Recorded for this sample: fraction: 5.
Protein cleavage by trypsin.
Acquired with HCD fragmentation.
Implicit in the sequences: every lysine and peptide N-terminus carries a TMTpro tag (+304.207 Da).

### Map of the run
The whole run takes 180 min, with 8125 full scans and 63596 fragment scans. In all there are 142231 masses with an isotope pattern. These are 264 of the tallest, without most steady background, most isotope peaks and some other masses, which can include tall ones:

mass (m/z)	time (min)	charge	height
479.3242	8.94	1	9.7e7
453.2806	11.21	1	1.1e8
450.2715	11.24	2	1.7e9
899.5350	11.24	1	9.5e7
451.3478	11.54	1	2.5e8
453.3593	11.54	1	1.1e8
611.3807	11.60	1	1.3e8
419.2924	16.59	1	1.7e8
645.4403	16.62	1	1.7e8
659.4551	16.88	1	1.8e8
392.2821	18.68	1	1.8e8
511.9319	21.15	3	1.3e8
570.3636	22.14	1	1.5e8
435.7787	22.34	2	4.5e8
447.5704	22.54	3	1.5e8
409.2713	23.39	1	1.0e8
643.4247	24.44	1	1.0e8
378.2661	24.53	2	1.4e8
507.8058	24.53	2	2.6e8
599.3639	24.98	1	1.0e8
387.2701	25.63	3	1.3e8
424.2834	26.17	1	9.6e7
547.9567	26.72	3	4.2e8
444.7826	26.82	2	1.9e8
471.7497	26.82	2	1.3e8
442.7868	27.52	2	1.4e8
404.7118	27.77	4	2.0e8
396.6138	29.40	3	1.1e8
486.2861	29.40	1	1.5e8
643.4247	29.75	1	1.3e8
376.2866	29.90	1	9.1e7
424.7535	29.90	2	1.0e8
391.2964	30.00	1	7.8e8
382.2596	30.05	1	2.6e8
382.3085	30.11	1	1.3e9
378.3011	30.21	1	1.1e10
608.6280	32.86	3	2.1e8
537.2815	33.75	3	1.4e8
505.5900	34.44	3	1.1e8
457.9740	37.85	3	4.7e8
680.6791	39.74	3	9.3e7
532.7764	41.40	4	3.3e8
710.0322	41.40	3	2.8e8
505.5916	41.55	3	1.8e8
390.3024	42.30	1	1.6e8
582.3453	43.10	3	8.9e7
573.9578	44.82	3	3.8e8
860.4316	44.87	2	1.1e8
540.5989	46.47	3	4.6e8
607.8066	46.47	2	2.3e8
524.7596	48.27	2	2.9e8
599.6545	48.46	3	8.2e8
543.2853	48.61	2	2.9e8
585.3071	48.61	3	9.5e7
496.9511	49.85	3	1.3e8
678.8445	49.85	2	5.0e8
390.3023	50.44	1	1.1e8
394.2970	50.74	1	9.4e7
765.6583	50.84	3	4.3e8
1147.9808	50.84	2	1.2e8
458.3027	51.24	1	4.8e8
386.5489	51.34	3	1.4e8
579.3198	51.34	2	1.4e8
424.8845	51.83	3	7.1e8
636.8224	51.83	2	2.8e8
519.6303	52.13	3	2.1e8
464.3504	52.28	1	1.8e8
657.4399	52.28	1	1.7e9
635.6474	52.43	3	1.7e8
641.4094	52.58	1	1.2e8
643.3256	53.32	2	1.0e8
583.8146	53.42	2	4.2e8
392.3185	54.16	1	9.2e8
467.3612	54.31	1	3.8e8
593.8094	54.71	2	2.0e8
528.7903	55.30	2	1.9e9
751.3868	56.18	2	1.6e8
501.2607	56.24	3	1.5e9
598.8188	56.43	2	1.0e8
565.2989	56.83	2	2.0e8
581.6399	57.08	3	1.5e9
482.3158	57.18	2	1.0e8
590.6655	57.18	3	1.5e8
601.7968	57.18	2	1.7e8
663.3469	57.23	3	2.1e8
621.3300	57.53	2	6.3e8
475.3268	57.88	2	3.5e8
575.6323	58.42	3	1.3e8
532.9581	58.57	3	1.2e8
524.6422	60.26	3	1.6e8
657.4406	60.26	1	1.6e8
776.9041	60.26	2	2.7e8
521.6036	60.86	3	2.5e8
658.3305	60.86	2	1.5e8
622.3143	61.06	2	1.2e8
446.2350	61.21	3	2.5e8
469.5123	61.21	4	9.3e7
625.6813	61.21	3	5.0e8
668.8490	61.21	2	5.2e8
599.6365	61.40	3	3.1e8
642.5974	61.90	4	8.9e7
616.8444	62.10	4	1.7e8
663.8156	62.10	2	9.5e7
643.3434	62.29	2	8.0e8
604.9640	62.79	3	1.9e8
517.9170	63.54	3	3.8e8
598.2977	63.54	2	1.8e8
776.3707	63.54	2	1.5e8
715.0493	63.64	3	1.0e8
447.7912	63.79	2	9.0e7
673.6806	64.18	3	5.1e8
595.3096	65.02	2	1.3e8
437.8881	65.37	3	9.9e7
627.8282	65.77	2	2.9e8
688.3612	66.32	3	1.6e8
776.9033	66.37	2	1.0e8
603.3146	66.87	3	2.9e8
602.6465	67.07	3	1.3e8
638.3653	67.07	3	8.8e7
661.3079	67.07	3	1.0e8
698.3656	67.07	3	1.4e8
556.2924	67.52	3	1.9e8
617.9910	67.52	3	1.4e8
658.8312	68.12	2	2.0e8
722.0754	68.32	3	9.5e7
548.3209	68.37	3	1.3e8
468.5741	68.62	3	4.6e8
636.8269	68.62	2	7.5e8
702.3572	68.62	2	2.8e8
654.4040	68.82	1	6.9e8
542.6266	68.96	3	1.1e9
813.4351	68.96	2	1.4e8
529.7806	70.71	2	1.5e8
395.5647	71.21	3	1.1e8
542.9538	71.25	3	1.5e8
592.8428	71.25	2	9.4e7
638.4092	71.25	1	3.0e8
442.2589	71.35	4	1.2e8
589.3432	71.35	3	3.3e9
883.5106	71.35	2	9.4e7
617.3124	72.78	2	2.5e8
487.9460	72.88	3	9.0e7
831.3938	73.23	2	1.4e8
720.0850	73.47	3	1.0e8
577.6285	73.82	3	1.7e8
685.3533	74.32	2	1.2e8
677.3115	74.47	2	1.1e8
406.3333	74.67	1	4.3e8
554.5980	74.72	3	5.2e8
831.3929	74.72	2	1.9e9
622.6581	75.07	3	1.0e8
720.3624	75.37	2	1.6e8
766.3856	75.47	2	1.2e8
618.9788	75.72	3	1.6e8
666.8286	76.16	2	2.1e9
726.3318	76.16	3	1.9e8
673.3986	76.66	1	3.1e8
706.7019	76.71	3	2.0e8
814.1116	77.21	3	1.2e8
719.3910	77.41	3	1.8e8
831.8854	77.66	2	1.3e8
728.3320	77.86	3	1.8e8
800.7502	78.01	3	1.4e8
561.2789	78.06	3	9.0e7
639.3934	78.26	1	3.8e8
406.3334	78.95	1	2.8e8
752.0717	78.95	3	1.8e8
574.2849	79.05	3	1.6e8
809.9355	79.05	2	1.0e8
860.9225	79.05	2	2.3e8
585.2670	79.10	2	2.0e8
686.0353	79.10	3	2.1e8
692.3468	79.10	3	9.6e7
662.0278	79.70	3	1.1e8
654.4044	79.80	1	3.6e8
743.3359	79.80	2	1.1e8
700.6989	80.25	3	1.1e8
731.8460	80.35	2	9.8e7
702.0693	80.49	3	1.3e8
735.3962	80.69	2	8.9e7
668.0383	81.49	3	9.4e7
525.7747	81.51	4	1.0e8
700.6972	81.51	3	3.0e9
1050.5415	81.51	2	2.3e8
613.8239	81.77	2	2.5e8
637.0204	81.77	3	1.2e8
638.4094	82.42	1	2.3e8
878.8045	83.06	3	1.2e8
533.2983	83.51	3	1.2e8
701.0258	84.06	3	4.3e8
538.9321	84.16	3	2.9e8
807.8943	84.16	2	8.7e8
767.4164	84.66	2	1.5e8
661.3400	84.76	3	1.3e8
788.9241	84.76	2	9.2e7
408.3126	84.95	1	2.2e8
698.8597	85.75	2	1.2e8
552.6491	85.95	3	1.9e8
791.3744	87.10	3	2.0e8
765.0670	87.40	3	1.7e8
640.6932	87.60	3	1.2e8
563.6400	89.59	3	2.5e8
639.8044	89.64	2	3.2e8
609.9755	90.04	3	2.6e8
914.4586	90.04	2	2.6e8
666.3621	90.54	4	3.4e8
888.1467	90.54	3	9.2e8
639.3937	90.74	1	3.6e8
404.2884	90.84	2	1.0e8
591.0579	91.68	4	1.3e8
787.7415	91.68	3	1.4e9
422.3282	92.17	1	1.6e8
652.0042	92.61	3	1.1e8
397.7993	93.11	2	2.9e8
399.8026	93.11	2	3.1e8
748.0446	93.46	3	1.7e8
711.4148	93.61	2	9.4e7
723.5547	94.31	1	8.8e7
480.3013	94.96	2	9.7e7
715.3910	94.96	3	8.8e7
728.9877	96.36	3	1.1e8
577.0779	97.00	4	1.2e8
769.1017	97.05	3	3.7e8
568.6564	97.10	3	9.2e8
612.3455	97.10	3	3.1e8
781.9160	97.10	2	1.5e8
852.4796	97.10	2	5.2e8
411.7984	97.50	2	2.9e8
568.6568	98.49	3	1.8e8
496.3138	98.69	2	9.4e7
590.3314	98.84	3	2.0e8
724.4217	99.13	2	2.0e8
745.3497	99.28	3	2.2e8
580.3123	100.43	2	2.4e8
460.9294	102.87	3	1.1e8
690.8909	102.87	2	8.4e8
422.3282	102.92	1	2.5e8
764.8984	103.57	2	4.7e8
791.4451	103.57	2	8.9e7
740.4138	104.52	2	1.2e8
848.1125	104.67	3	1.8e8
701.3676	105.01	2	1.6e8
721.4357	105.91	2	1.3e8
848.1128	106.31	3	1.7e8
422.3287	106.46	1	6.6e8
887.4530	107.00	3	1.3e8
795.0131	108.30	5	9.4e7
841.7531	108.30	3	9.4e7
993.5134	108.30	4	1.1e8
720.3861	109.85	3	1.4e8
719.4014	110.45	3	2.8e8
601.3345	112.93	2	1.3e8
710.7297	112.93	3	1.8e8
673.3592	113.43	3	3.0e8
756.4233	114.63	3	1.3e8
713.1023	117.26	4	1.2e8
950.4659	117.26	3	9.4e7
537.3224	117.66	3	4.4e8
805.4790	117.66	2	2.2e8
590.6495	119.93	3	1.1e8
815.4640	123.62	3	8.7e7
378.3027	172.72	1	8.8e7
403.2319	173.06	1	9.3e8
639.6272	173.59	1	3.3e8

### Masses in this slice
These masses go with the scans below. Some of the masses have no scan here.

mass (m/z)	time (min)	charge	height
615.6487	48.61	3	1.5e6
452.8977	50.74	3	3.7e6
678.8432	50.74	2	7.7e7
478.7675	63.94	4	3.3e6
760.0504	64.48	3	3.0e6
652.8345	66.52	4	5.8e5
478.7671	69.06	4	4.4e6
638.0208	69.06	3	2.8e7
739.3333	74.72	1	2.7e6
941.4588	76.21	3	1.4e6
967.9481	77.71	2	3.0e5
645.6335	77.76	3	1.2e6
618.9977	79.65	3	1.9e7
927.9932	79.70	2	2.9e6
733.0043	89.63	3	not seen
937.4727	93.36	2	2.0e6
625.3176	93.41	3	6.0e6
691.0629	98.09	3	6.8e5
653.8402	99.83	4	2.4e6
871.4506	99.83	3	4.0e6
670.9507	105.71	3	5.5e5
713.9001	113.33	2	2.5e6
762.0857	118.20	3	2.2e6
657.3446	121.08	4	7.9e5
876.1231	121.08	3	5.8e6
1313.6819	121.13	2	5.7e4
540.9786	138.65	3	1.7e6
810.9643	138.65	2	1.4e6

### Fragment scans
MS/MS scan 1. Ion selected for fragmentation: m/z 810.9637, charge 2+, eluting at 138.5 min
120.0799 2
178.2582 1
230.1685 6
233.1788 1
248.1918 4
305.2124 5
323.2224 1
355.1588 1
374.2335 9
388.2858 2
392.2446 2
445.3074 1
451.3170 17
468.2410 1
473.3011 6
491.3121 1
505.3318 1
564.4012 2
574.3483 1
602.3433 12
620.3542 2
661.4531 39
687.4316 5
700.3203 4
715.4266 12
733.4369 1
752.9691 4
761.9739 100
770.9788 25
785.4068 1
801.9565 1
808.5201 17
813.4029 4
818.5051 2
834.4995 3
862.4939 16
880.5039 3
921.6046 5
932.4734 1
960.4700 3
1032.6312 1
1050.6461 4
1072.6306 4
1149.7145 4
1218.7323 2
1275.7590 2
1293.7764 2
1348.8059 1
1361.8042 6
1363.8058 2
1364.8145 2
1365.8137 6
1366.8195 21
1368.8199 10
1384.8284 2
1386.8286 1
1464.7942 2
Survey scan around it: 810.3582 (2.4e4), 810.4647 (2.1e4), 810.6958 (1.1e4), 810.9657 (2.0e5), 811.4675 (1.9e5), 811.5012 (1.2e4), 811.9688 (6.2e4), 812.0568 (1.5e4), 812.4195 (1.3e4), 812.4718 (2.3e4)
Annotated peaks: y1 +K = 451.3170; y2 +L = 564.4012; y3 +P = 661.4531; y4 +F = 808.5201; y5 +I = 921.6046; y6 +E = 1050.6461; y7 +V = 1149.7145; b3 +S[Phospho]VE = 700.3203; b4 +I = 813.4029; b5 +F = 960.4700; y6-H2O = 1032.6312; b2-H3PO4 = 473.3011; b3-H3PO4 = 602.3433; b4-H3PO4 = 715.4266; b5-H3PO4 = 862.4939; b7-H3PO4 = 1072.6306; a4 = 785.4068; a5 = 932.4734; precursor-H3PO4++ = 761.9739; precursor-H2O++ = 801.9565; Imm-F = 120.0799; tag ion = 305.2124
Potential peptides:
1. S[Phospho]VEIFPLK | 98%

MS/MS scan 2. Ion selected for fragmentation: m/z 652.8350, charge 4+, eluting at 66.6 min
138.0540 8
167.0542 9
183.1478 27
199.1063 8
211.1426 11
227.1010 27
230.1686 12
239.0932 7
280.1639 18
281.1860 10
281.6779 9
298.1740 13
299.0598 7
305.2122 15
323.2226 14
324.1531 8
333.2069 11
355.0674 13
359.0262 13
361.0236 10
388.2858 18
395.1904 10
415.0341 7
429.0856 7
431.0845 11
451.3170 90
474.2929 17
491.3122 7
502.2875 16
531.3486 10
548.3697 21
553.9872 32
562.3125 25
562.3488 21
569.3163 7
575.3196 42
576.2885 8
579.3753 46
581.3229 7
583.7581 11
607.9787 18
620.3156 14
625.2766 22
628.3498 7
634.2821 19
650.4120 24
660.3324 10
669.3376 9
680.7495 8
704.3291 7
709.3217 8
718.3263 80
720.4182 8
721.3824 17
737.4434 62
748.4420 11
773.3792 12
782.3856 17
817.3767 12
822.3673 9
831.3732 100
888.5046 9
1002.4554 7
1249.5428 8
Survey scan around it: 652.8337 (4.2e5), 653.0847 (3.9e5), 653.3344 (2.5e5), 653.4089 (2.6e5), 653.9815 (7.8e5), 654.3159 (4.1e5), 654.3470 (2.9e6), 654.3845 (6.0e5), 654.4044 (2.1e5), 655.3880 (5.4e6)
Annotated peaks: y1 +K = 451.3170; y2 +Q = 579.3753; y3 +A = 650.4120; y4 +S = 737.4434; y6++ +PI = 474.2929; b8++ = 583.7581; b9++ +T = 634.2821; b11++ +PA = 718.3263; b13++ +PE = 831.3732; y2-NH3 = 562.3488; y2-NH3++ = 281.6779; y4-NH3 = 720.4182; b3-H3PO4 = 562.3125; b9-H2O = 1249.5428; b9-H2O++ = 625.2766; b11-H3PO4++ = 669.3376; b11-H2O++ = 709.3217; b13-H3PO4++ = 782.3856; b13-H2O++ = 822.3673; int(PI-CO) = 183.1478; int(TP) = 199.1063; int(PI) = 211.1426; int(PE) = 227.1010; int(PIS-H2O) = 280.1639; int(PIS) = 298.1740; int(PEP) = 324.1531; int(PAPE) = 395.1904; tag ion = 305.2122
Potential peptides:
1. SST[Phospho]PSHGQTPAPEPISAQK | 50%
2. SS[Phospho]TPSHGQTPAPEPISAQK | 25%
3. SSTPS[Phospho]HGQTPAPEPISAQK | 10%
4. S[Phospho]STPSHGQTPAPEPISAQK | 10%
Positional isomers that this scan does not fully resolve.

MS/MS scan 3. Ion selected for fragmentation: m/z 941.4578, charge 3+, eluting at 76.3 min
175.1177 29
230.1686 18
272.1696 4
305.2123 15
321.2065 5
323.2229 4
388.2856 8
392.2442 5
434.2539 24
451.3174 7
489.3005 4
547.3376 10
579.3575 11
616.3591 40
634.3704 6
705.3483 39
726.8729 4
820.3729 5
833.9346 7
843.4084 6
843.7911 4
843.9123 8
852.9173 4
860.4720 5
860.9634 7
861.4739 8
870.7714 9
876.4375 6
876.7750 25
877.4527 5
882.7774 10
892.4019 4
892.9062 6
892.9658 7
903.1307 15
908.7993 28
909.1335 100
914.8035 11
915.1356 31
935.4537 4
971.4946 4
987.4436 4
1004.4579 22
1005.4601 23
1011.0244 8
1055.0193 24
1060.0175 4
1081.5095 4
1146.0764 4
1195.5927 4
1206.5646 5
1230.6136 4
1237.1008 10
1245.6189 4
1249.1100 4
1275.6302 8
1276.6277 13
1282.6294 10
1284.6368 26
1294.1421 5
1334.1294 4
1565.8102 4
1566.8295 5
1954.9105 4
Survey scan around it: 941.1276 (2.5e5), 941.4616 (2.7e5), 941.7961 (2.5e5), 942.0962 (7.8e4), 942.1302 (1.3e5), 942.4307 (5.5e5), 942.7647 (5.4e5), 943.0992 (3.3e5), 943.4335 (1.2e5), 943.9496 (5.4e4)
Annotated peaks: y1 +R = 175.1177; y7 = 705.3483; y8 +D = 820.3729; y10 +PS = 1004.4579; b1 +E = 434.2539; b2 +L = 547.3376; b3 +S = 634.3704; b3-H2O = 616.3591; b6-H2O = 971.4946; b9-H3PO4 = 1230.6136; precursor-NH3+++ = 935.4537; tag ion = 305.2123; y10 iso1 = 1005.4601
Potential peptides:
1. ELSPEQ[Deamidated]S[Phospho]TAGKPSDGSSALDR isolated at M+1 | 85%

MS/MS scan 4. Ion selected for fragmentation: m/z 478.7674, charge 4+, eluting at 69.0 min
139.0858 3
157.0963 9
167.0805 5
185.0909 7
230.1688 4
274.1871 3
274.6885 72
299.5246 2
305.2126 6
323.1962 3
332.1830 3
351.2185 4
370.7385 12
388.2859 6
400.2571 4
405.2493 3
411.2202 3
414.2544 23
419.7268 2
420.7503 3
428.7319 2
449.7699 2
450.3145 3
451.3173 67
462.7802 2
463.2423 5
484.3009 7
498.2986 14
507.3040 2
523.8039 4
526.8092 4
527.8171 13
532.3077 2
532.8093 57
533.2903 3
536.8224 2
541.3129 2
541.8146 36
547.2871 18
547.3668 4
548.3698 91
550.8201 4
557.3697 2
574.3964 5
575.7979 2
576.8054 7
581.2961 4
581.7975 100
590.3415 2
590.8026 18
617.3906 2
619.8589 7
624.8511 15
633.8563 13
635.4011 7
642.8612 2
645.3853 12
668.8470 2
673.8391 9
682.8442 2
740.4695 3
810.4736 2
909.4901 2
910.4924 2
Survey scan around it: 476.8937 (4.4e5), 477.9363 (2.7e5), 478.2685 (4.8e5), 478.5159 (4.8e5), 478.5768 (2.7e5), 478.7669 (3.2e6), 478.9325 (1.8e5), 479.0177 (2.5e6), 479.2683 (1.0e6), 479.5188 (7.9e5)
Annotated peaks: y1 +K = 451.3173; y2 +P = 548.3698; y2++ = 274.6885; y3 +S = 635.4011; b2 +RL = 574.3964; b4++ +PS[Phospho] = 419.7268; b5++ +S = 463.2423; b7++ +PA = 547.2871; b8++ +S = 590.8026; b10++ +PS = 682.8442; y3-H2O = 617.3906; b2-NH3 = 557.3697; b4-H3PO4 = 740.4695; b4-H3PO4++ = 370.7385; b5-H3PO4++ = 414.2544; b6-H3PO4++ = 462.7802; b7-H3PO4++ = 498.2986; b8-H3PO4++ = 541.8146; b8-H2O++ = 581.7975; b9-H3PO4++ = 590.3415; b10-H3PO4++ = 633.8563; b10-H2O++ = 673.8391; int(SP-CO) = 157.0963; int(SP-H2O) = 167.0805; int(SP) = 185.0909; tag ion = 305.2126
Potential peptides:
1. RLPS[Phospho]SPASPSPK | 90%
2. RLPSS[Phospho]PASPSPK | 5%
Positional isomers that this scan does not fully resolve.

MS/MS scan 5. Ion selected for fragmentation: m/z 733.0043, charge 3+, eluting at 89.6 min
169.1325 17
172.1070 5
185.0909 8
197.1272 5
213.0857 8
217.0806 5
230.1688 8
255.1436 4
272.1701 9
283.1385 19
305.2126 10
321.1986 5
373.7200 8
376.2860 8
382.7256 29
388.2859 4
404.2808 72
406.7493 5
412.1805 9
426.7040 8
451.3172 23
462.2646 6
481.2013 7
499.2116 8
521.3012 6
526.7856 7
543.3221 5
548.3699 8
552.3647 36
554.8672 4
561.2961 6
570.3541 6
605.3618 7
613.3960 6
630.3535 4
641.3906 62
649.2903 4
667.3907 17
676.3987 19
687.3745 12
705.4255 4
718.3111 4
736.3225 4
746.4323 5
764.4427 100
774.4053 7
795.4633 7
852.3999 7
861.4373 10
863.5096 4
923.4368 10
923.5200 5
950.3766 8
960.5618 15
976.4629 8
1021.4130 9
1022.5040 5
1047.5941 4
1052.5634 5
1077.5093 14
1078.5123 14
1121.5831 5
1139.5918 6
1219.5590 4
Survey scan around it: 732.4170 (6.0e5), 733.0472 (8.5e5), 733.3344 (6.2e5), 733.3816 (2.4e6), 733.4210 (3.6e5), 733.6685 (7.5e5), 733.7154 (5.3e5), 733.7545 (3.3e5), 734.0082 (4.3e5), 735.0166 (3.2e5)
Annotated peaks: y2 +PR = 272.1701; y5 +GTL = 543.3221; y6 +S = 630.3535; y7 +G = 687.3745; y8 +S = 774.4053; y9 +S = 861.4373; y10 +D = 976.4629; y11 +T = 1077.5093; b5 = 950.3766; b6 +A = 1021.4130; y2-NH3 = 255.1436; b2-H2O = 521.3012; b5-H3PO4 = 852.3999; b6-H3PO4 = 923.4368; b7-H3PO4 = 1022.5040; tag ion = 305.2126; y11 iso1 = 1078.5123
Potential peptides:
1. SFS[Phospho]EDAVTDSSGSGTLPR | 50%
2. S[Phospho]FSEDAVTDSSGSGTLPR | 45%
Positional isomers that this scan does not fully resolve.

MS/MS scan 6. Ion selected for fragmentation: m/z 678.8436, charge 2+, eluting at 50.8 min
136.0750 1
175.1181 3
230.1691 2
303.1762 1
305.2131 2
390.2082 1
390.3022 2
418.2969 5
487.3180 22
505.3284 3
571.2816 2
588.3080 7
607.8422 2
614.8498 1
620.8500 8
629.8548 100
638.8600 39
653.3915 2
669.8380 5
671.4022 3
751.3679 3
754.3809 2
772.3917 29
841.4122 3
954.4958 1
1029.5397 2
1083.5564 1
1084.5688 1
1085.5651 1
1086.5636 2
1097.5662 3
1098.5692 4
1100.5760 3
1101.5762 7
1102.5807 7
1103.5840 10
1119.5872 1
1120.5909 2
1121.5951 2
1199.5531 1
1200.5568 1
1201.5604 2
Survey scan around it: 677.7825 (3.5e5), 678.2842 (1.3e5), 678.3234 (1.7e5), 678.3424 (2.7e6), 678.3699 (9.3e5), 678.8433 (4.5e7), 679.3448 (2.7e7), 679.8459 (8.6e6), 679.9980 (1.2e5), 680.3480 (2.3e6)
Annotated peaks: y1 +R = 175.1181; y2 +Q = 303.1762; y3 +S = 390.2082; y5 +PT = 588.3080; y7 +PS = 772.3917; b1 +L = 418.2969; y5-NH3 = 571.2816; y7-H2O = 754.3809; y8-H3PO4 = 841.4122; b2-H3PO4 = 487.3180; b4-H3PO4 = 671.4022; b4-H2O = 751.3679; a1 = 390.3022; precursor-H3PO4++ = 629.8548; precursor-H2O++ = 669.8380; tag ion = 305.2131
Potential peptides:
1. LS[Phospho]PSPTSQR | 98%

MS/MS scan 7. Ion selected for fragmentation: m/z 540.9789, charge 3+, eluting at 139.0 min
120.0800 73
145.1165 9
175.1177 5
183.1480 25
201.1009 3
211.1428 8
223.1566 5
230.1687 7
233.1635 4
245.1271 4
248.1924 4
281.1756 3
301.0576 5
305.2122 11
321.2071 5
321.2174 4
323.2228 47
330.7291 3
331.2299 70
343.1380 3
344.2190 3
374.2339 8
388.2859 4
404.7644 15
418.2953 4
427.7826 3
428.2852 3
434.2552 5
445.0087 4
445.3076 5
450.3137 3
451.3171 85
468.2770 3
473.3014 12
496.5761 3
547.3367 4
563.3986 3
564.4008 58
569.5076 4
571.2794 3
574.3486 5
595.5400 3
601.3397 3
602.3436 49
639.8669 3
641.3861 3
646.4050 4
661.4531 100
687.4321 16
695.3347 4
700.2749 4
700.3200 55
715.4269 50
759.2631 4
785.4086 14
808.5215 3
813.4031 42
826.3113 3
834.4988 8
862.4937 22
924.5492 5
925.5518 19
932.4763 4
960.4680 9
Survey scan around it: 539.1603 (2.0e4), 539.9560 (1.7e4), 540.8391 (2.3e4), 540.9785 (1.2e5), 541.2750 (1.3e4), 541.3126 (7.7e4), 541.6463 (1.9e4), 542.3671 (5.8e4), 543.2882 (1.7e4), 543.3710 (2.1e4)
Same neutral mass as scan 1, in a different charge state and at about the same time. Shared peaks include that scan's b3, b4, b5, y1, y2, y3 and y4.
Annotated peaks: y1 +K = 451.3171; y2 +L = 564.4008; y3 +P = 661.4531; y3++ = 331.2299; y4 +F = 808.5215; y4++ = 404.7644; b2 +S[Phospho]V = 571.2794; b3 +E = 700.3200; b4 +I = 813.4031; b5 +F = 960.4680; b2-H3PO4 = 473.3014; b3-H3PO4 = 602.3436; b4-H3PO4 = 715.4269; b5-H3PO4 = 862.4937; a4 = 785.4086; a5 = 932.4763; int(PL-CO) = 183.1480; int(PL) = 211.1428; int(FP) = 245.1271; Imm-F = 120.0800; tag ion = 305.2122
Potential peptides:
1. S[Phospho]VEIFPLK | 98%

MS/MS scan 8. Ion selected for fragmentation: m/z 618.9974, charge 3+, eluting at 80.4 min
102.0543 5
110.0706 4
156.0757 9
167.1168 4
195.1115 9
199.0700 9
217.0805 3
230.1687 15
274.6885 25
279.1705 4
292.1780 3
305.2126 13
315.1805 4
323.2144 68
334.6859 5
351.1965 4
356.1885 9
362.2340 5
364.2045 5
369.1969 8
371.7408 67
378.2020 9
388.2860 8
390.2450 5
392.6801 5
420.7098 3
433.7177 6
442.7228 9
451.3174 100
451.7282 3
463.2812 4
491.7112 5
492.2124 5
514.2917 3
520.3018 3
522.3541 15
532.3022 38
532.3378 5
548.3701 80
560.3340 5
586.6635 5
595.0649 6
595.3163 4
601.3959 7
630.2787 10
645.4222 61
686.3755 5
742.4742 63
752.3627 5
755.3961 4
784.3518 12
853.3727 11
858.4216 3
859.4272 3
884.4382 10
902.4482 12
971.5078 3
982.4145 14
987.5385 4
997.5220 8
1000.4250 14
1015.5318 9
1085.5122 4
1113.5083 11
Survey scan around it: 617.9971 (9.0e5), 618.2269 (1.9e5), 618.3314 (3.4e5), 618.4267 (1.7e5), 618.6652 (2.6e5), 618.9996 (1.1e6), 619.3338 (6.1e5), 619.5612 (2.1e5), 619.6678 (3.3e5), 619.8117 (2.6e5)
Annotated peaks: y1 +K = 451.3174; y2 +P = 548.3701; y2++ = 274.6885; y3 +P = 645.4222; y3++ = 323.2144; y4 +P = 742.4742; y4++ = 371.7408; b1 +G = 362.2340; b2 +T = 463.2812; b3 +S[Phospho] = 630.2787; b5 +PG = 784.3518; b7 +SE = 1000.4250; b8 +L = 1113.5083; b3-H3PO4 = 532.3022; b5-H3PO4 = 686.3755; b6-H2O = 853.3727; b7-H3PO4 = 902.4482; b7-H2O = 982.4145; b8-H3PO4 = 1015.5318; a8 = 1085.5122; int(PP-CO) = 167.1168; int(PP) = 195.1115; int(SE-H2O) = 199.0700; int(SE) = 217.0805; Imm-E = 102.0543; tag ion = 305.2126
Potential peptides:
1. GTS[Phospho]PGSELPPPK | 99%

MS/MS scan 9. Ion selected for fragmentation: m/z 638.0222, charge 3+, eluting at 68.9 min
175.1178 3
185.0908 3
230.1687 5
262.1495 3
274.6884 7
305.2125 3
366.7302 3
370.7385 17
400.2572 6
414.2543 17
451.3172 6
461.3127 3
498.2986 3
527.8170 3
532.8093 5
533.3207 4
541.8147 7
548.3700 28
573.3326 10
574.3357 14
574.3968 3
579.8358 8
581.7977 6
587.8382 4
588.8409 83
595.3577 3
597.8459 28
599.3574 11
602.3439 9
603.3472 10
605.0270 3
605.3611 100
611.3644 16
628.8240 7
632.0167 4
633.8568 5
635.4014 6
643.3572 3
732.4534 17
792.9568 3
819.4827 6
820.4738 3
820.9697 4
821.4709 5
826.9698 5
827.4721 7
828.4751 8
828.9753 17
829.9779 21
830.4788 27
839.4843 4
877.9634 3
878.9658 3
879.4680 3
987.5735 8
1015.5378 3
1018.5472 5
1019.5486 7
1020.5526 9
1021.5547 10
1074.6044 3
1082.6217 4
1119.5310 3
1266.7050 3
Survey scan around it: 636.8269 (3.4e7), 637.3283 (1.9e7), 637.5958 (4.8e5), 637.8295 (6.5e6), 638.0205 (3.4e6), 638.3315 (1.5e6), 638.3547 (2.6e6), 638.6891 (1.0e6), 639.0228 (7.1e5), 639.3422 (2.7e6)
Same neutral mass as scan 4, at another charge and at about the same time. Recurring here: scan 4's b2, y1, y2, y2++ and y3.
Annotated peaks: y1 +K = 451.3172; y2 +P = 548.3700; y2++ = 274.6884; y3 +S = 635.4014; y4 +P = 732.4534; y4++ = 366.7302; y5 +S = 819.4827; y7 +PA = 987.5735; y8 +S = 1074.6044; b1 +R = 461.3127; b2 +L = 574.3968; b4-H3PO4++ = 370.7385; b5-H3PO4++ = 414.2543; b7-H3PO4++ = 498.2986; b8-H3PO4 = 1082.6217; b8-H3PO4++ = 541.8147; b8-H2O++ = 581.7977; b10-H3PO4 = 1266.7050; b10-H3PO4++ = 633.8568; precursor-H3PO4+++ = 605.3611; precursor-H2O+++ = 632.0167; tag ion = 305.2125
Potential peptides:
1. RLPS[Phospho]SPASPSPK | 95%

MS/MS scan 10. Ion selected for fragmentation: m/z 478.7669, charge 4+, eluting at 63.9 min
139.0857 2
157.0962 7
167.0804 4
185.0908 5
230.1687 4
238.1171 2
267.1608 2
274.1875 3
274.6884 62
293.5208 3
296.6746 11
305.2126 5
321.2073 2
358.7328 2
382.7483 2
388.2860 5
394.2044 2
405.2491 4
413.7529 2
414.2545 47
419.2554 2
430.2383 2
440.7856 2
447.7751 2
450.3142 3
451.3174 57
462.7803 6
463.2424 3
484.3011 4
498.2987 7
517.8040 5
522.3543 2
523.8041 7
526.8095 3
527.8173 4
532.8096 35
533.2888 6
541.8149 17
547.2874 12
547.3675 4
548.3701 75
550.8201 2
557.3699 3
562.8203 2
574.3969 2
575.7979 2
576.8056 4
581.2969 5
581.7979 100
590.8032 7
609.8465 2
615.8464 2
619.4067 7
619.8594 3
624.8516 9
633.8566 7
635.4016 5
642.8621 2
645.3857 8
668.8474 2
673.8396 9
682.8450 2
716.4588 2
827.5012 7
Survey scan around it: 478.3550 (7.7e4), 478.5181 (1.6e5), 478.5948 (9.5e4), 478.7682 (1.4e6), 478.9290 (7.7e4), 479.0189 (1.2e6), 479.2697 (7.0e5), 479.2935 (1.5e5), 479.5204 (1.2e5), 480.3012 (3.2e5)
Same precursor as scan 4, but 5 min earlier. A modification may sit on another residue here, which would move the fragments between the two sites. The peaks in common include scan 4's b5++, b7++, b8++, b10++, y1, y2, y2++ and y3.
Annotated peaks: y1 +K = 451.3174; y2 +P = 548.3701; y2++ = 274.6884; y3 +S = 635.4016; b2 +RL = 574.3969; b5++ +PSS[Phospho] = 463.2424; b7++ +PA = 547.2874; b8++ +S = 590.8032; b10++ +PS = 682.8450; b2-NH3 = 557.3699; b5-H3PO4 = 827.5012; b5-H3PO4++ = 414.2545; b6-H3PO4++ = 462.7803; b7-H3PO4++ = 498.2987; b8-H3PO4++ = 541.8149; b8-H2O++ = 581.7979; b10-H3PO4++ = 633.8566; b10-H2O++ = 673.8396; int(PS-CO) = 157.0962; int(PS-H2O) = 167.0804; int(PS) = 185.0908; tag ion = 305.2126
Potential peptides:
1. RLPSS[Phospho]PASPSPK | 80%
2. RLPS[Phospho]SPASPSPK | 20%
Positional isomers that this scan does not fully resolve.

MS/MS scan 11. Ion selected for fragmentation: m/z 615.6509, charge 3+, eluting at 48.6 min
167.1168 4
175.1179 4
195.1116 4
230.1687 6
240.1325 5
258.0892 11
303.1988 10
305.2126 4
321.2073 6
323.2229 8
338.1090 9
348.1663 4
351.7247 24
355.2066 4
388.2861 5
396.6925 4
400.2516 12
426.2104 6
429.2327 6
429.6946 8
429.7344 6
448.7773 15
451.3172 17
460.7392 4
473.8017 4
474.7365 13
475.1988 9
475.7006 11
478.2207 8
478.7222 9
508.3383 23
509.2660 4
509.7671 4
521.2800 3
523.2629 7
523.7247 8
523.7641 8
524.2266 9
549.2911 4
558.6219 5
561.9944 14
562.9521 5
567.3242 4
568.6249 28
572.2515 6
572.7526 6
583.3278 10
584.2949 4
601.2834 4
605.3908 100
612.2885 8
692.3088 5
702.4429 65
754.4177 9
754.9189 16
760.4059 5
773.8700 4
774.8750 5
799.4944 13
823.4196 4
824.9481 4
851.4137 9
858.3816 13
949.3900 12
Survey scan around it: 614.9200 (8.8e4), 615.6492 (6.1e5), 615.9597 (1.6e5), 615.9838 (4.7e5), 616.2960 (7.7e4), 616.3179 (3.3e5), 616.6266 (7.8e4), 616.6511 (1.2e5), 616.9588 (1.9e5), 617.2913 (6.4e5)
Annotated peaks: none
Potential peptides: unidentified

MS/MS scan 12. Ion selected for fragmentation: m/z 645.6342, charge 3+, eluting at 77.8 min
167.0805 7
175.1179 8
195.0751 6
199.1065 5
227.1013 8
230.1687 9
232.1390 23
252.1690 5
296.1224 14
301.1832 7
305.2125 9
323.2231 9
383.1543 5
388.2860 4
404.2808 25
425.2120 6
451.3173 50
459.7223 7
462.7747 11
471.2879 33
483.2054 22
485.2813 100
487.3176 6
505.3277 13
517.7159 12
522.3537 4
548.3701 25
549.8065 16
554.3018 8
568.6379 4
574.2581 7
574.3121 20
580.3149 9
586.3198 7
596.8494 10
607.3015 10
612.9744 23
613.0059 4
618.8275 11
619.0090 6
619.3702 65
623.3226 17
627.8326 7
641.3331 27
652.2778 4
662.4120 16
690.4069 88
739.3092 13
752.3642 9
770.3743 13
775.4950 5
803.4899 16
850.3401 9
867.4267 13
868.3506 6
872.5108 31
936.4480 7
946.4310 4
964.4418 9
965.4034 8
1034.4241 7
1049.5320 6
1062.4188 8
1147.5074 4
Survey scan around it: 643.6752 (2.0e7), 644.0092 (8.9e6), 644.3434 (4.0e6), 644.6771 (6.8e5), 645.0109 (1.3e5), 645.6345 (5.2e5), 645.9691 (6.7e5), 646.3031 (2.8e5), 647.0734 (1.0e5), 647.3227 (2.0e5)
Annotated peaks: y1 +R = 175.1179; y2 +G = 232.1390; y5 +PGV = 485.2813; y6 +S[Phospho] = 652.2778; y7 +S = 739.3092; y8 +E = 868.3506; y9 +P = 965.4034; y9++ = 483.2054; b1 +V = 404.2808; b2 +T = 505.3277; b3 +N = 619.3702; b4 +A = 690.4069; b5 +I = 803.4899; y6-H3PO4 = 554.3018; y7-H3PO4 = 641.3331; y8-H3PO4 = 770.3743; y8-H2O = 850.3401; y9-H3PO4 = 867.4267; y10-H3PO4 = 1034.4241; y10-H3PO4++ = 517.7159; y11-H3PO4 = 1147.5074; y11-H3PO4++ = 574.2581; b2-H2O = 487.3176; b6-H3PO4 = 872.5108; b7-H2O = 1049.5320; a4 = 662.4120; a5 = 775.4950; precursor-H3PO4+++ = 612.9744; int(PE-CO) = 199.1065; int(PE) = 227.1013; tag ion = 305.2125
Potential peptides:
1. VTNAIS[Phospho]PESS[Phospho]PGVGR | 99%

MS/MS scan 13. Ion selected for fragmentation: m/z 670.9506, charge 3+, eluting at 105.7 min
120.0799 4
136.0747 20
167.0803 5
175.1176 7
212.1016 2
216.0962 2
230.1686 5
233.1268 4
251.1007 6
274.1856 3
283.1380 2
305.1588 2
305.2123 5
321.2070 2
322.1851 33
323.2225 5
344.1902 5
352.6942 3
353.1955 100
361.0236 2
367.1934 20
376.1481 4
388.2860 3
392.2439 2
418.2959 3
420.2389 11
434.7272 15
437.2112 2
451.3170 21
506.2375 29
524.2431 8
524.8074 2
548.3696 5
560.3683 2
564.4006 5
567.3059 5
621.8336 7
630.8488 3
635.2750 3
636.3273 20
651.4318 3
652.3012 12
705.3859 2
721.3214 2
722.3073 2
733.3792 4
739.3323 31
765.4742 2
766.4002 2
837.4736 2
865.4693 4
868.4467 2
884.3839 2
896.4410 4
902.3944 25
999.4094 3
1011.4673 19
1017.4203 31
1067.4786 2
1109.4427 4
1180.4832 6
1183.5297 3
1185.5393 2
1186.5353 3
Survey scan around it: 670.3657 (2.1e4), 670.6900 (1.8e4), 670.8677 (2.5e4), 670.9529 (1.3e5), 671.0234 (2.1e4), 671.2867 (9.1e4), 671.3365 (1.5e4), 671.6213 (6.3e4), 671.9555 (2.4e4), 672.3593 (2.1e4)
Annotated peaks: y1 +R = 175.1176; y2 +F = 322.1851; y3 +D = 437.2112; y4 +S = 524.2431; y5 +Q = 652.3012; y6 +S = 739.3323; y7 +Y = 902.3944; y8 +D = 1017.4203; y9 +Y = 1180.4832; b1 +D = 420.2389; b2 +F = 567.3059; b6 = 1109.4427; y2-NH3 = 305.1588; y4-H2O = 506.2375; y5-NH3 = 635.2750; y6-H2O = 721.3214; y6-NH3 = 722.3073; y7-H2O = 884.3839; y8-H2O = 999.4094; b3-H3PO4 = 636.3273; b4-H3PO4 = 733.3792; b5-H3PO4 = 896.4410; b6-H3PO4 = 1011.4673; a1 = 392.2439; int(SQ) = 216.0962; int(YS) = 251.1007; int(PYD) = 376.1481; Imm-F = 120.0799; Imm-Y = 136.0747; tag ion = 305.2123
Potential peptides:
1. DFS[Phospho]PYDYSQSDFR | 98%

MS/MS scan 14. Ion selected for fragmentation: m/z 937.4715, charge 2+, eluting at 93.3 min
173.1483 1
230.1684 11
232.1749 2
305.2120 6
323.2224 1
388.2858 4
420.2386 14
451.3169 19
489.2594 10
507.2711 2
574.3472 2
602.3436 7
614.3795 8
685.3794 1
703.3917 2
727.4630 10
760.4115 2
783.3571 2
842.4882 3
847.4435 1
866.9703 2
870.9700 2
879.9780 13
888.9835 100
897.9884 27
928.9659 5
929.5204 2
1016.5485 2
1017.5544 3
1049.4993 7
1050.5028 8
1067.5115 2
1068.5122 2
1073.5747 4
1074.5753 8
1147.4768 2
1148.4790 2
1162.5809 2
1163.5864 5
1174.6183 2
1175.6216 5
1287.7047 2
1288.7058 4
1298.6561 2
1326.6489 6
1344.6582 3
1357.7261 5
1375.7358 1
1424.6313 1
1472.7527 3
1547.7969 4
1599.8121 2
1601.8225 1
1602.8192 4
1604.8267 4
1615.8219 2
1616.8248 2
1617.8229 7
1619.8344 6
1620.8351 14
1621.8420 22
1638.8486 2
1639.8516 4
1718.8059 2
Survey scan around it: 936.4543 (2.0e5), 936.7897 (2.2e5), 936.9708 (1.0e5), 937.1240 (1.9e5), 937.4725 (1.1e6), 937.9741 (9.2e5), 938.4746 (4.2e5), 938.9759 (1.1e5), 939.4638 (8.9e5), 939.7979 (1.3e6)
Annotated peaks: y1 +K = 451.3169; y2 +Y = 614.3795; y3 +L = 727.4630; y4 +D = 842.4882; y5 +S = 929.5204; y6 +S = 1016.5485; y7 +G = 1073.5747; y8 +T = 1174.6183; y9 +L = 1287.7047; b1 +D = 420.2386; b8 = 1147.4768; b2-H3PO4 = 489.2594; b3-H3PO4 = 602.3436; b4-H3PO4 = 703.3917; b4-H2O = 783.3571; b5-H3PO4 = 760.4115; b6-H3PO4 = 847.4435; b8-H3PO4 = 1049.4993; b9-H3PO4 = 1162.5809; tag ion = 305.2120; b8-H3PO4 iso1 = 1050.5028
Potential peptides:
1. DS[Phospho]LTGSSDLYK | 98%

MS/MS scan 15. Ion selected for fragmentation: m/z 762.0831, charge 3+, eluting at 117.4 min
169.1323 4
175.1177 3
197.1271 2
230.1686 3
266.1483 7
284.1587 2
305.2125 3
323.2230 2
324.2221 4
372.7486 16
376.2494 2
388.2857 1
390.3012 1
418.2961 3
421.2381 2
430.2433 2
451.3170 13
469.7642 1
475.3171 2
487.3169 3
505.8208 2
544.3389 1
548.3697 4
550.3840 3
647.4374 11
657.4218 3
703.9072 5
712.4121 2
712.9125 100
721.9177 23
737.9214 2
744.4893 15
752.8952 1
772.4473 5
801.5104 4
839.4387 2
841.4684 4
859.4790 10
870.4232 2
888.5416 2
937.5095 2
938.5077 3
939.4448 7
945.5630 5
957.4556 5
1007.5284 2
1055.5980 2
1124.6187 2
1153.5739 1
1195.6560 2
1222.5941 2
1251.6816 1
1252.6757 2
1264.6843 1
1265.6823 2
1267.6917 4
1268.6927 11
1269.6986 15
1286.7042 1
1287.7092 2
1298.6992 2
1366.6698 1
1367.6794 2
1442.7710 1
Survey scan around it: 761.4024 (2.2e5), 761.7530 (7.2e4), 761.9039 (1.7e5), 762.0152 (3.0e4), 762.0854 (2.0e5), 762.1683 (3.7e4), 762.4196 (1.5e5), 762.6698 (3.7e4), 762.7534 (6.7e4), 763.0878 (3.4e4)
Annotated peaks: y1 +K = 451.3170; y2 +V = 550.3840; y3 +P = 647.4374; y3++ = 324.2221; y4 +P = 744.4893; y4++ = 372.7486; y5 +G = 801.5104; y6 +S = 888.5416; y7 +G = 945.5630; b1 +A = 376.2494; b2 +V = 475.3171; b5 +S[Phospho]LD = 870.4232; b6 +S = 957.4556; b8 +PV = 1153.5739; b3-H3PO4 = 544.3389; b4-H3PO4 = 657.4218; b5-H3PO4 = 772.4473; b6-H3PO4 = 859.4790; b6-H2O = 939.4448; b8-H3PO4 = 1055.5980; b9-H2O = 1222.5941; b13-H3PO4 = 1442.7710; int(SPV-H2O) = 266.1483; int(SPV) = 284.1587; tag ion = 305.2125
Potential peptides:
1. AVS[Phospho]LDSPVSVGSGPPVK | 98%

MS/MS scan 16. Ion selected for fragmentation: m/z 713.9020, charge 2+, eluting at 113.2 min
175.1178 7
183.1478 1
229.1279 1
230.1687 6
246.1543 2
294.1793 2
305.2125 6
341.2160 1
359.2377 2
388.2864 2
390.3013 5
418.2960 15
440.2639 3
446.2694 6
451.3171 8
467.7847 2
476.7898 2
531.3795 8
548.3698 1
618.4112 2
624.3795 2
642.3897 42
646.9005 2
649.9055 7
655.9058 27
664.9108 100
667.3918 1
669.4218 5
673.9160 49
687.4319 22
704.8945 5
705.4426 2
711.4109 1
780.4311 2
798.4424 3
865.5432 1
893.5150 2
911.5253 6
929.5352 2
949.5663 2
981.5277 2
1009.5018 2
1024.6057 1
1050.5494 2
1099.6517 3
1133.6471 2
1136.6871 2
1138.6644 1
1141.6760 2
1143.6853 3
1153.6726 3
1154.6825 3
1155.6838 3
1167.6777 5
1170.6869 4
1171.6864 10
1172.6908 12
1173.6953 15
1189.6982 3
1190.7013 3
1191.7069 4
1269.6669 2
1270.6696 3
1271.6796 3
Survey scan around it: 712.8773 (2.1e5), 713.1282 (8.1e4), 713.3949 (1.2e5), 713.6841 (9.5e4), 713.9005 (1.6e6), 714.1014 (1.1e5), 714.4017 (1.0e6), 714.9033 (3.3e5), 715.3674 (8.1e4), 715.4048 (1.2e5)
Annotated peaks: y1 +R = 175.1178; y2 +A = 246.1543; y3 +L = 359.2377; y4 +S = 446.2694; y6 +PV = 642.3897; y9 +LSS[Phospho] = 1009.5018; b1 +I = 418.2960; b2 +L = 531.3795; b3 +S = 618.4112; b6 +S[Phospho]PV = 981.5277; y2-NH3 = 229.1279; y6-H2O = 624.3795; y7-H3PO4 = 711.4109; y8-H3PO4 = 798.4424; y9-H3PO4 = 911.5253; b4-H3PO4 = 687.4319; b7-H2O = 1050.5494; a1 = 390.3013; precursor-H3PO4++ = 664.9108; precursor-H2O++ = 704.8945; tag ion = 305.2125
Potential peptides:
1. ILSS[Phospho]PVSLAR | 99%

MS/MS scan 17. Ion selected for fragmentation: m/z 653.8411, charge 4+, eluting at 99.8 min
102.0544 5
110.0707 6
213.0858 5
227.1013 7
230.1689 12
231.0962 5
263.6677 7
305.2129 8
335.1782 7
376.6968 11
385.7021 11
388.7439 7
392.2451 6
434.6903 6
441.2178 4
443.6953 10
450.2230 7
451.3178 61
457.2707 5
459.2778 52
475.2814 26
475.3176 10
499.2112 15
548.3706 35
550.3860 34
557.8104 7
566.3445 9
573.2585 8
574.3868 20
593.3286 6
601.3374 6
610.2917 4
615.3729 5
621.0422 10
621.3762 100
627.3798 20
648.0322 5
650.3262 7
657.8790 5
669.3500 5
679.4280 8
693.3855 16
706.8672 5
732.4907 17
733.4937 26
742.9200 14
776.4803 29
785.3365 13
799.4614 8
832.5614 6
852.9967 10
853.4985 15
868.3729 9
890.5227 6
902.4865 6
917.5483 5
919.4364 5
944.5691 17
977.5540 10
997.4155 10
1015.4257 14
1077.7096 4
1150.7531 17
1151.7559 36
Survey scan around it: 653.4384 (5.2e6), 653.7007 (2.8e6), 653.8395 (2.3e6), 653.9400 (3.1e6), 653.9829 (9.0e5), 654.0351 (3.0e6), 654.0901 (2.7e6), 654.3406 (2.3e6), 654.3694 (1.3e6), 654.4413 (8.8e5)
Annotated peaks: y1 +K = 451.3178; y2 +V = 550.3860; y3 +E = 679.4280; y4 +P = 776.4803; y4++ = 388.7439; y5 +N = 890.5227; y6 +S = 977.5540; y7++ +H = 557.8104; y8++ +A = 593.3286; y10++ +TV = 693.3855; y11++ +V = 742.9200; y12++ +L = 799.4614; b1 +S = 392.2451; b2 +T[Phospho] = 573.2585; b4 +PD = 785.3365; b6 +TE = 1015.4257; b2-H3PO4 = 475.2814; b5-H2O = 868.3729; b6-H2O = 997.4155; Imm-E = 102.0544; Imm-H = 110.0707; tag ion = 305.2129
Potential peptides:
1. ST[Phospho]PDTELVTVAHSNPEVK | 98%

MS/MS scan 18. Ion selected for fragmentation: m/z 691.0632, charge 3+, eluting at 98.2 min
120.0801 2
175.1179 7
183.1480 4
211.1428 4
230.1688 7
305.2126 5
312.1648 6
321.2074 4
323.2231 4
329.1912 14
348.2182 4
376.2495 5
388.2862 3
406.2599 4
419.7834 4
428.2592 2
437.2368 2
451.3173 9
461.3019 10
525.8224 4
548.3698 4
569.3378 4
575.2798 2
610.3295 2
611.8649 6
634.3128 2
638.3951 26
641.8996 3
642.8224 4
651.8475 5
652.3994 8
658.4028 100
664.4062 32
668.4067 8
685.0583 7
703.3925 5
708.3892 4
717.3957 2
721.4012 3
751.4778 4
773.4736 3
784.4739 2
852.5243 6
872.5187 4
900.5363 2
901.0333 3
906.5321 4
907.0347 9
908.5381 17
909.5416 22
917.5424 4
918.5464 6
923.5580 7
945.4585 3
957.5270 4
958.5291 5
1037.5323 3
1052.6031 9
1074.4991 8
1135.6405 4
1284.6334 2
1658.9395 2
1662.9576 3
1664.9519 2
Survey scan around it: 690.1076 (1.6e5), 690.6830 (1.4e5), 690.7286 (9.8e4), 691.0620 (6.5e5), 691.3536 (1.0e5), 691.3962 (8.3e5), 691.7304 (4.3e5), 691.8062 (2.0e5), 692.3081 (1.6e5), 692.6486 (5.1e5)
Annotated peaks: y1 +R = 175.1179; y3 +PG = 329.1912; y4 +V = 428.2592; y6 +PL = 638.3951; y7 +I = 751.4778; y8 +T = 852.5243; y9 +A = 923.5580; y10 +E = 1052.6031; b1 +T = 406.2599; b2++ +K = 419.7834; b5++ +T[Phospho]EA = 610.3295; b7++ +TI = 717.3957; y3-NH3 = 312.1648; y9-NH3 = 906.5321; y11-H3PO4 = 1135.6405; y12-H3PO4++ = 784.4739; b3-H3PO4++ = 461.3019; b4-H3PO4++ = 525.8224; b6-H3PO4++ = 611.8649; b6-H2O++ = 651.8475; b7-H3PO4++ = 668.4067; b7-H2O++ = 708.3892; b9-H3PO4++ = 773.4736; precursor-H3PO4+++ = 658.4028; precursor-H2O+++ = 685.0583; int(IP-CO) = 183.1480; int(IP) = 211.1428; tag ion = 305.2126
Potential peptides:
1. TKT[Phospho]EATIPLVPGR | 99%

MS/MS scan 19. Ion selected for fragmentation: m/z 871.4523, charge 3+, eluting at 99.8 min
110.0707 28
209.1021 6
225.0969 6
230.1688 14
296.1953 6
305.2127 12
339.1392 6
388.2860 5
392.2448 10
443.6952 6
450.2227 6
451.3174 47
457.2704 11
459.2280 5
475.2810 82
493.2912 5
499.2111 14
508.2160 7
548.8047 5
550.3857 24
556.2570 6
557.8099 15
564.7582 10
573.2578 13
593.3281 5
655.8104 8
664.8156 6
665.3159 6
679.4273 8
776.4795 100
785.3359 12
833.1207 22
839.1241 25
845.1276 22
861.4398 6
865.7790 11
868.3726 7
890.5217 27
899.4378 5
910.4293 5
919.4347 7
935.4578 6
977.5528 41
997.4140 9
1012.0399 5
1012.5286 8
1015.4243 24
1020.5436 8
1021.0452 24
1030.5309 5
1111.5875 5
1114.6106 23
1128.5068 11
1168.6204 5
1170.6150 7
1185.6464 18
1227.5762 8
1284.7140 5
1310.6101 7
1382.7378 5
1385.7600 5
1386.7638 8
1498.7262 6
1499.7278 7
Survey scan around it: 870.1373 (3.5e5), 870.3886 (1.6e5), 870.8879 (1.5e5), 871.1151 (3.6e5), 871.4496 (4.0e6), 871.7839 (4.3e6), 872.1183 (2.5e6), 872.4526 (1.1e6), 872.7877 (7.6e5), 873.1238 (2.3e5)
Same neutral mass as scan 17, at another charge and at about the same time. Recurring here: scan 17's y1, y2, y3, y4, y5, y6, y7++ and y8++.
Annotated peaks: y1 +K = 451.3174; y2 +V = 550.3857; y3 +E = 679.4273; y4 +P = 776.4795; y5 +N = 890.5217; y6 +S = 977.5528; y7 +H = 1114.6106; y7++ = 557.8099; y8 +A = 1185.6464; y8++ = 593.3281; y9 +V = 1284.7140; y10 +T = 1385.7600; y16++ = 1020.5436; b1 +S = 392.2448; b2 +T[Phospho] = 573.2578; b4 +PD = 785.3359; b6 +TE = 1015.4243; b7 +L = 1128.5068; b8 +V = 1227.5762; b11 +TVA = 1498.7262; y7-H2O++ = 548.8047; y8-NH3 = 1168.6204; y16-NH3++ = 1012.0399; b2-H3PO4 = 475.2810; b5-H2O = 868.3726; b6-H2O = 997.4140; b7-H3PO4 = 1030.5309; b9-H2O = 1310.6101; precursor-NH3+++ = 865.7790; int(AH) = 209.1021; int(HS) = 225.0969; int(HSN) = 339.1392; int(PDTEL) = 556.2570; Imm-H = 110.0707; tag ion = 305.2127; y10 iso1 = 1386.7638; b11 iso1 = 1499.7278
Potential peptides:
1. ST[Phospho]PDTELVTVAHSNPEVK | 95%

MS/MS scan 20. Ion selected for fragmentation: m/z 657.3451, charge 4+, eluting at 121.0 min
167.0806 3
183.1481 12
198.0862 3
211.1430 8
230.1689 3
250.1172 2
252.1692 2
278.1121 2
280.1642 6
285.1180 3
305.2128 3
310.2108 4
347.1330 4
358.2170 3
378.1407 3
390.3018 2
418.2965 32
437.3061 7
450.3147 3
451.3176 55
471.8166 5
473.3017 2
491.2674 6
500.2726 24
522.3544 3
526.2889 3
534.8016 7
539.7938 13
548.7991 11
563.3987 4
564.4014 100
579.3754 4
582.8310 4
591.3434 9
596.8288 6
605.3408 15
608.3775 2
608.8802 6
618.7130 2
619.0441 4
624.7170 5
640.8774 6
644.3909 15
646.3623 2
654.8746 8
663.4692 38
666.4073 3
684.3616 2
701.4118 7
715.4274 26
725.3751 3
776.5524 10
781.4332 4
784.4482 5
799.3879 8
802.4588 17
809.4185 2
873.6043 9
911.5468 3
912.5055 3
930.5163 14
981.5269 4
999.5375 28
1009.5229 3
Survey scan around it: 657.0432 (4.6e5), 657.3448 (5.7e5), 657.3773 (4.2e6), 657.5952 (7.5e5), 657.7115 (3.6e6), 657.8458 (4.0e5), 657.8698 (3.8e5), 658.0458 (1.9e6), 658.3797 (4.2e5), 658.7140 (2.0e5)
Annotated peaks: y1 +K = 451.3176; y2 +A = 522.3544; y3 +G = 579.3754; y4 +S = 666.4073; y5 +D = 781.4332; y12++ = 725.3751; y14++ +PA = 809.4185; b3 +S[Phospho]VI = 684.3616; b4 +D = 799.3879; b6 +PI = 1009.5229; b2-H3PO4 = 473.3017; b4-H3PO4 = 701.4118; b6-H3PO4 = 911.5468; a6 = 981.5269; tag ion = 305.2128
Potential peptides:
1. S[Phospho]VIDPIPAPVGDSNVDSGAK | 85%

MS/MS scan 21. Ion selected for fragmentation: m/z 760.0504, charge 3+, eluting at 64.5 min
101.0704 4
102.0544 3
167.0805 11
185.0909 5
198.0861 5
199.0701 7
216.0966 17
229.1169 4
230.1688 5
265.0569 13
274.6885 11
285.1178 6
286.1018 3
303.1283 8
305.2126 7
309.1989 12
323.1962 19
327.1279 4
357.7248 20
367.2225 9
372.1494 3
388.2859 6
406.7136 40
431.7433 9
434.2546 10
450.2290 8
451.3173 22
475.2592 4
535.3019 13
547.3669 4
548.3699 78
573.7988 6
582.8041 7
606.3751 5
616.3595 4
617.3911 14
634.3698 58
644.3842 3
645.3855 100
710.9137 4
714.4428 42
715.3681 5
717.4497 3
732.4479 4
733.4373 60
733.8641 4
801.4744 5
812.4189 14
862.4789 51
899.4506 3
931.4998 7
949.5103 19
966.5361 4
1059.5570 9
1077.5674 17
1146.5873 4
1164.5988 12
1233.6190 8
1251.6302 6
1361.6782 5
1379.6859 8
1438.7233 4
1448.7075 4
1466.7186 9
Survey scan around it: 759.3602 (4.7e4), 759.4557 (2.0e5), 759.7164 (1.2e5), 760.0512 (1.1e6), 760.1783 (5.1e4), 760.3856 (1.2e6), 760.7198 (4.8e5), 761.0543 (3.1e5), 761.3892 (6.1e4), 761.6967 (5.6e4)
Annotated peaks: y1 +K = 451.3173; y2 +P = 548.3699; y2++ = 274.6885; y3 +S[Phospho] = 715.3681; y4 +P = 812.4189; y4++ = 406.7136; y5 +S = 899.4506; y5++ = 450.2290; b1 +E = 434.2546; b2 +T = 535.3019; b3 +V = 634.3698; b4 +V = 733.4373; b5 +E = 862.4789; b6 +S = 949.5103; b7 +Q = 1077.5674; b8 +S = 1164.5988; b9 +S = 1251.6302; b10 +Q = 1379.6859; b11 +S = 1466.7186; y3-H3PO4 = 617.3911; y3-H3PO4++ = 309.1989; y4-H3PO4 = 714.4428; y4-H3PO4++ = 357.7248; y5-H3PO4 = 801.4744; b3-H2O = 616.3595; b6-H2O = 931.4998; b7-H2O = 1059.5570; b8-H2O = 1146.5873; b9-H2O = 1233.6190; b10-H2O = 1361.6782; b11-H2O = 1448.7075; a3 = 606.3751; a11 = 1438.7233; int(SP-H2O) = 167.0805; int(SP) = 185.0909; int(SQ-H2O) = 198.0861; int(SQ) = 216.0966; int(VE) = 229.1169; int(PS[Phospho]) = 265.0569; int(SQS-H2O) = 285.1178; int(SQS) = 303.1283; Imm-Q = 101.0704; Imm-E = 102.0544; tag ion = 305.2126
Potential peptides:
1. ETVVESQSSQSPS[Phospho]PK | 99%

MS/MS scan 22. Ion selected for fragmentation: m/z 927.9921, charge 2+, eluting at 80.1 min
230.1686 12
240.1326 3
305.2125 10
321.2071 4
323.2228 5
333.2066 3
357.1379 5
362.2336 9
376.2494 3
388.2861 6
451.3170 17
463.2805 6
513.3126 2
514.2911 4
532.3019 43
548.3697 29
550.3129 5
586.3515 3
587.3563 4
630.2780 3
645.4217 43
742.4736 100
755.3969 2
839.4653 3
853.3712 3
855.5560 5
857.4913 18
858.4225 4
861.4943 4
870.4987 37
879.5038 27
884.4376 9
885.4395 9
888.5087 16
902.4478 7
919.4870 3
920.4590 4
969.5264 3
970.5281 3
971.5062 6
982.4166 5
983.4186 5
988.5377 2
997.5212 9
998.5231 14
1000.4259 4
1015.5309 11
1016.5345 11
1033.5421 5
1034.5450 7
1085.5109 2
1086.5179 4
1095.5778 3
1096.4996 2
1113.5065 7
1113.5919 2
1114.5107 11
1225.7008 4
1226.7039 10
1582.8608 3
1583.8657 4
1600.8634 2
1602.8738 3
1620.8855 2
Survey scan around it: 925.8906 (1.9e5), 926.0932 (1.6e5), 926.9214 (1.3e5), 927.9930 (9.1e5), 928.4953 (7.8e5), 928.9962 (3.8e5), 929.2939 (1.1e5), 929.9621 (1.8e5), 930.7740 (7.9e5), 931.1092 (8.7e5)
Same neutral mass as scan 8, in a different charge state and at about the same time. The peaks in common include that scan's b2, b3, b7, b8, y1, y2, y3 and y4.
Annotated peaks: y1 +K = 451.3170; y2 +P = 548.3697; y3 +P = 645.4217; y4 +P = 742.4736; y5 +L = 855.5560; y9 = 1225.7008; b1 +G = 362.2336; b2 +T = 463.2805; b3 +S[Phospho] = 630.2780; b7 = 1000.4259; b8 +L = 1113.5065; b3-H3PO4 = 532.3019; b6-H2O = 853.3712; b7-H3PO4 = 902.4478; b7-H2O = 982.4166; b8-H3PO4 = 1015.5309; a8 = 1085.5109; tag ion = 305.2125; b7-H2O iso1 = 983.4186; b8-H3PO4 iso1 = 1016.5345
Potential peptides:
1. GTS[Phospho]PGSELPPPK | 98%

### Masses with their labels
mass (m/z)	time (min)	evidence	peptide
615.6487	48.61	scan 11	unknown
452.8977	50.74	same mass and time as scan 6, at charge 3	LS[Phospho]PSPTSQR
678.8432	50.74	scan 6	LS[Phospho]PSPTSQR
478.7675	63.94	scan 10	RLPSS[Phospho]PASPSPK (site uncertain)
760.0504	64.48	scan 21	ETVVESQSSQSPS[Phospho]PK
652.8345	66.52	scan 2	SST[Phospho]PSHGQTPAPEPISAQK (site uncertain)
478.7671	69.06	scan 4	RLPS[Phospho]SPASPSPK (site uncertain)
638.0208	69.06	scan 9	RLPS[Phospho]SPASPSPK
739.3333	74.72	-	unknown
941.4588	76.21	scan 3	ELSPEQ[Deamidated]S[Phospho]TAGKPSDGSSALDR isolated at M+1
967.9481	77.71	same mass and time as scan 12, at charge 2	VTNAIS[Phospho]PESS[Phospho]PGVGR
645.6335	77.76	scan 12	VTNAIS[Phospho]PESS[Phospho]PGVGR
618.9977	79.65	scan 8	GTS[Phospho]PGSELPPPK
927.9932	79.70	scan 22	GTS[Phospho]PGSELPPPK
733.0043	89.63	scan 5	SFS[Phospho]EDAVTDSSGSGTLPR (site uncertain)
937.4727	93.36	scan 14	DS[Phospho]LTGSSDLYK
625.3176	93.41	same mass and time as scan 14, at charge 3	DS[Phospho]LTGSSDLYK
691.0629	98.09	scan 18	TKT[Phospho]EATIPLVPGR
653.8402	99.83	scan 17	ST[Phospho]PDTELVTVAHSNPEVK
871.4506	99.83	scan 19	ST[Phospho]PDTELVTVAHSNPEVK
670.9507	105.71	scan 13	DFS[Phospho]PYDYSQSDFR
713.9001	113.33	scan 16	ILSS[Phospho]PVSLAR
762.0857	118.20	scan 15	AVS[Phospho]LDSPVSVGSGPPVK
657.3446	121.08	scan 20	S[Phospho]VIDPIPAPVGDSNVDSGAK
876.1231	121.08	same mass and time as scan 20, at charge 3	S[Phospho]VIDPIPAPVGDSNVDSGAK
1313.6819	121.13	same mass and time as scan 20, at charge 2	S[Phospho]VIDPIPAPVGDSNVDSGAK
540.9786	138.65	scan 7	S[Phospho]VEIFPLK
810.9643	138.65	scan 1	S[Phospho]VEIFPLK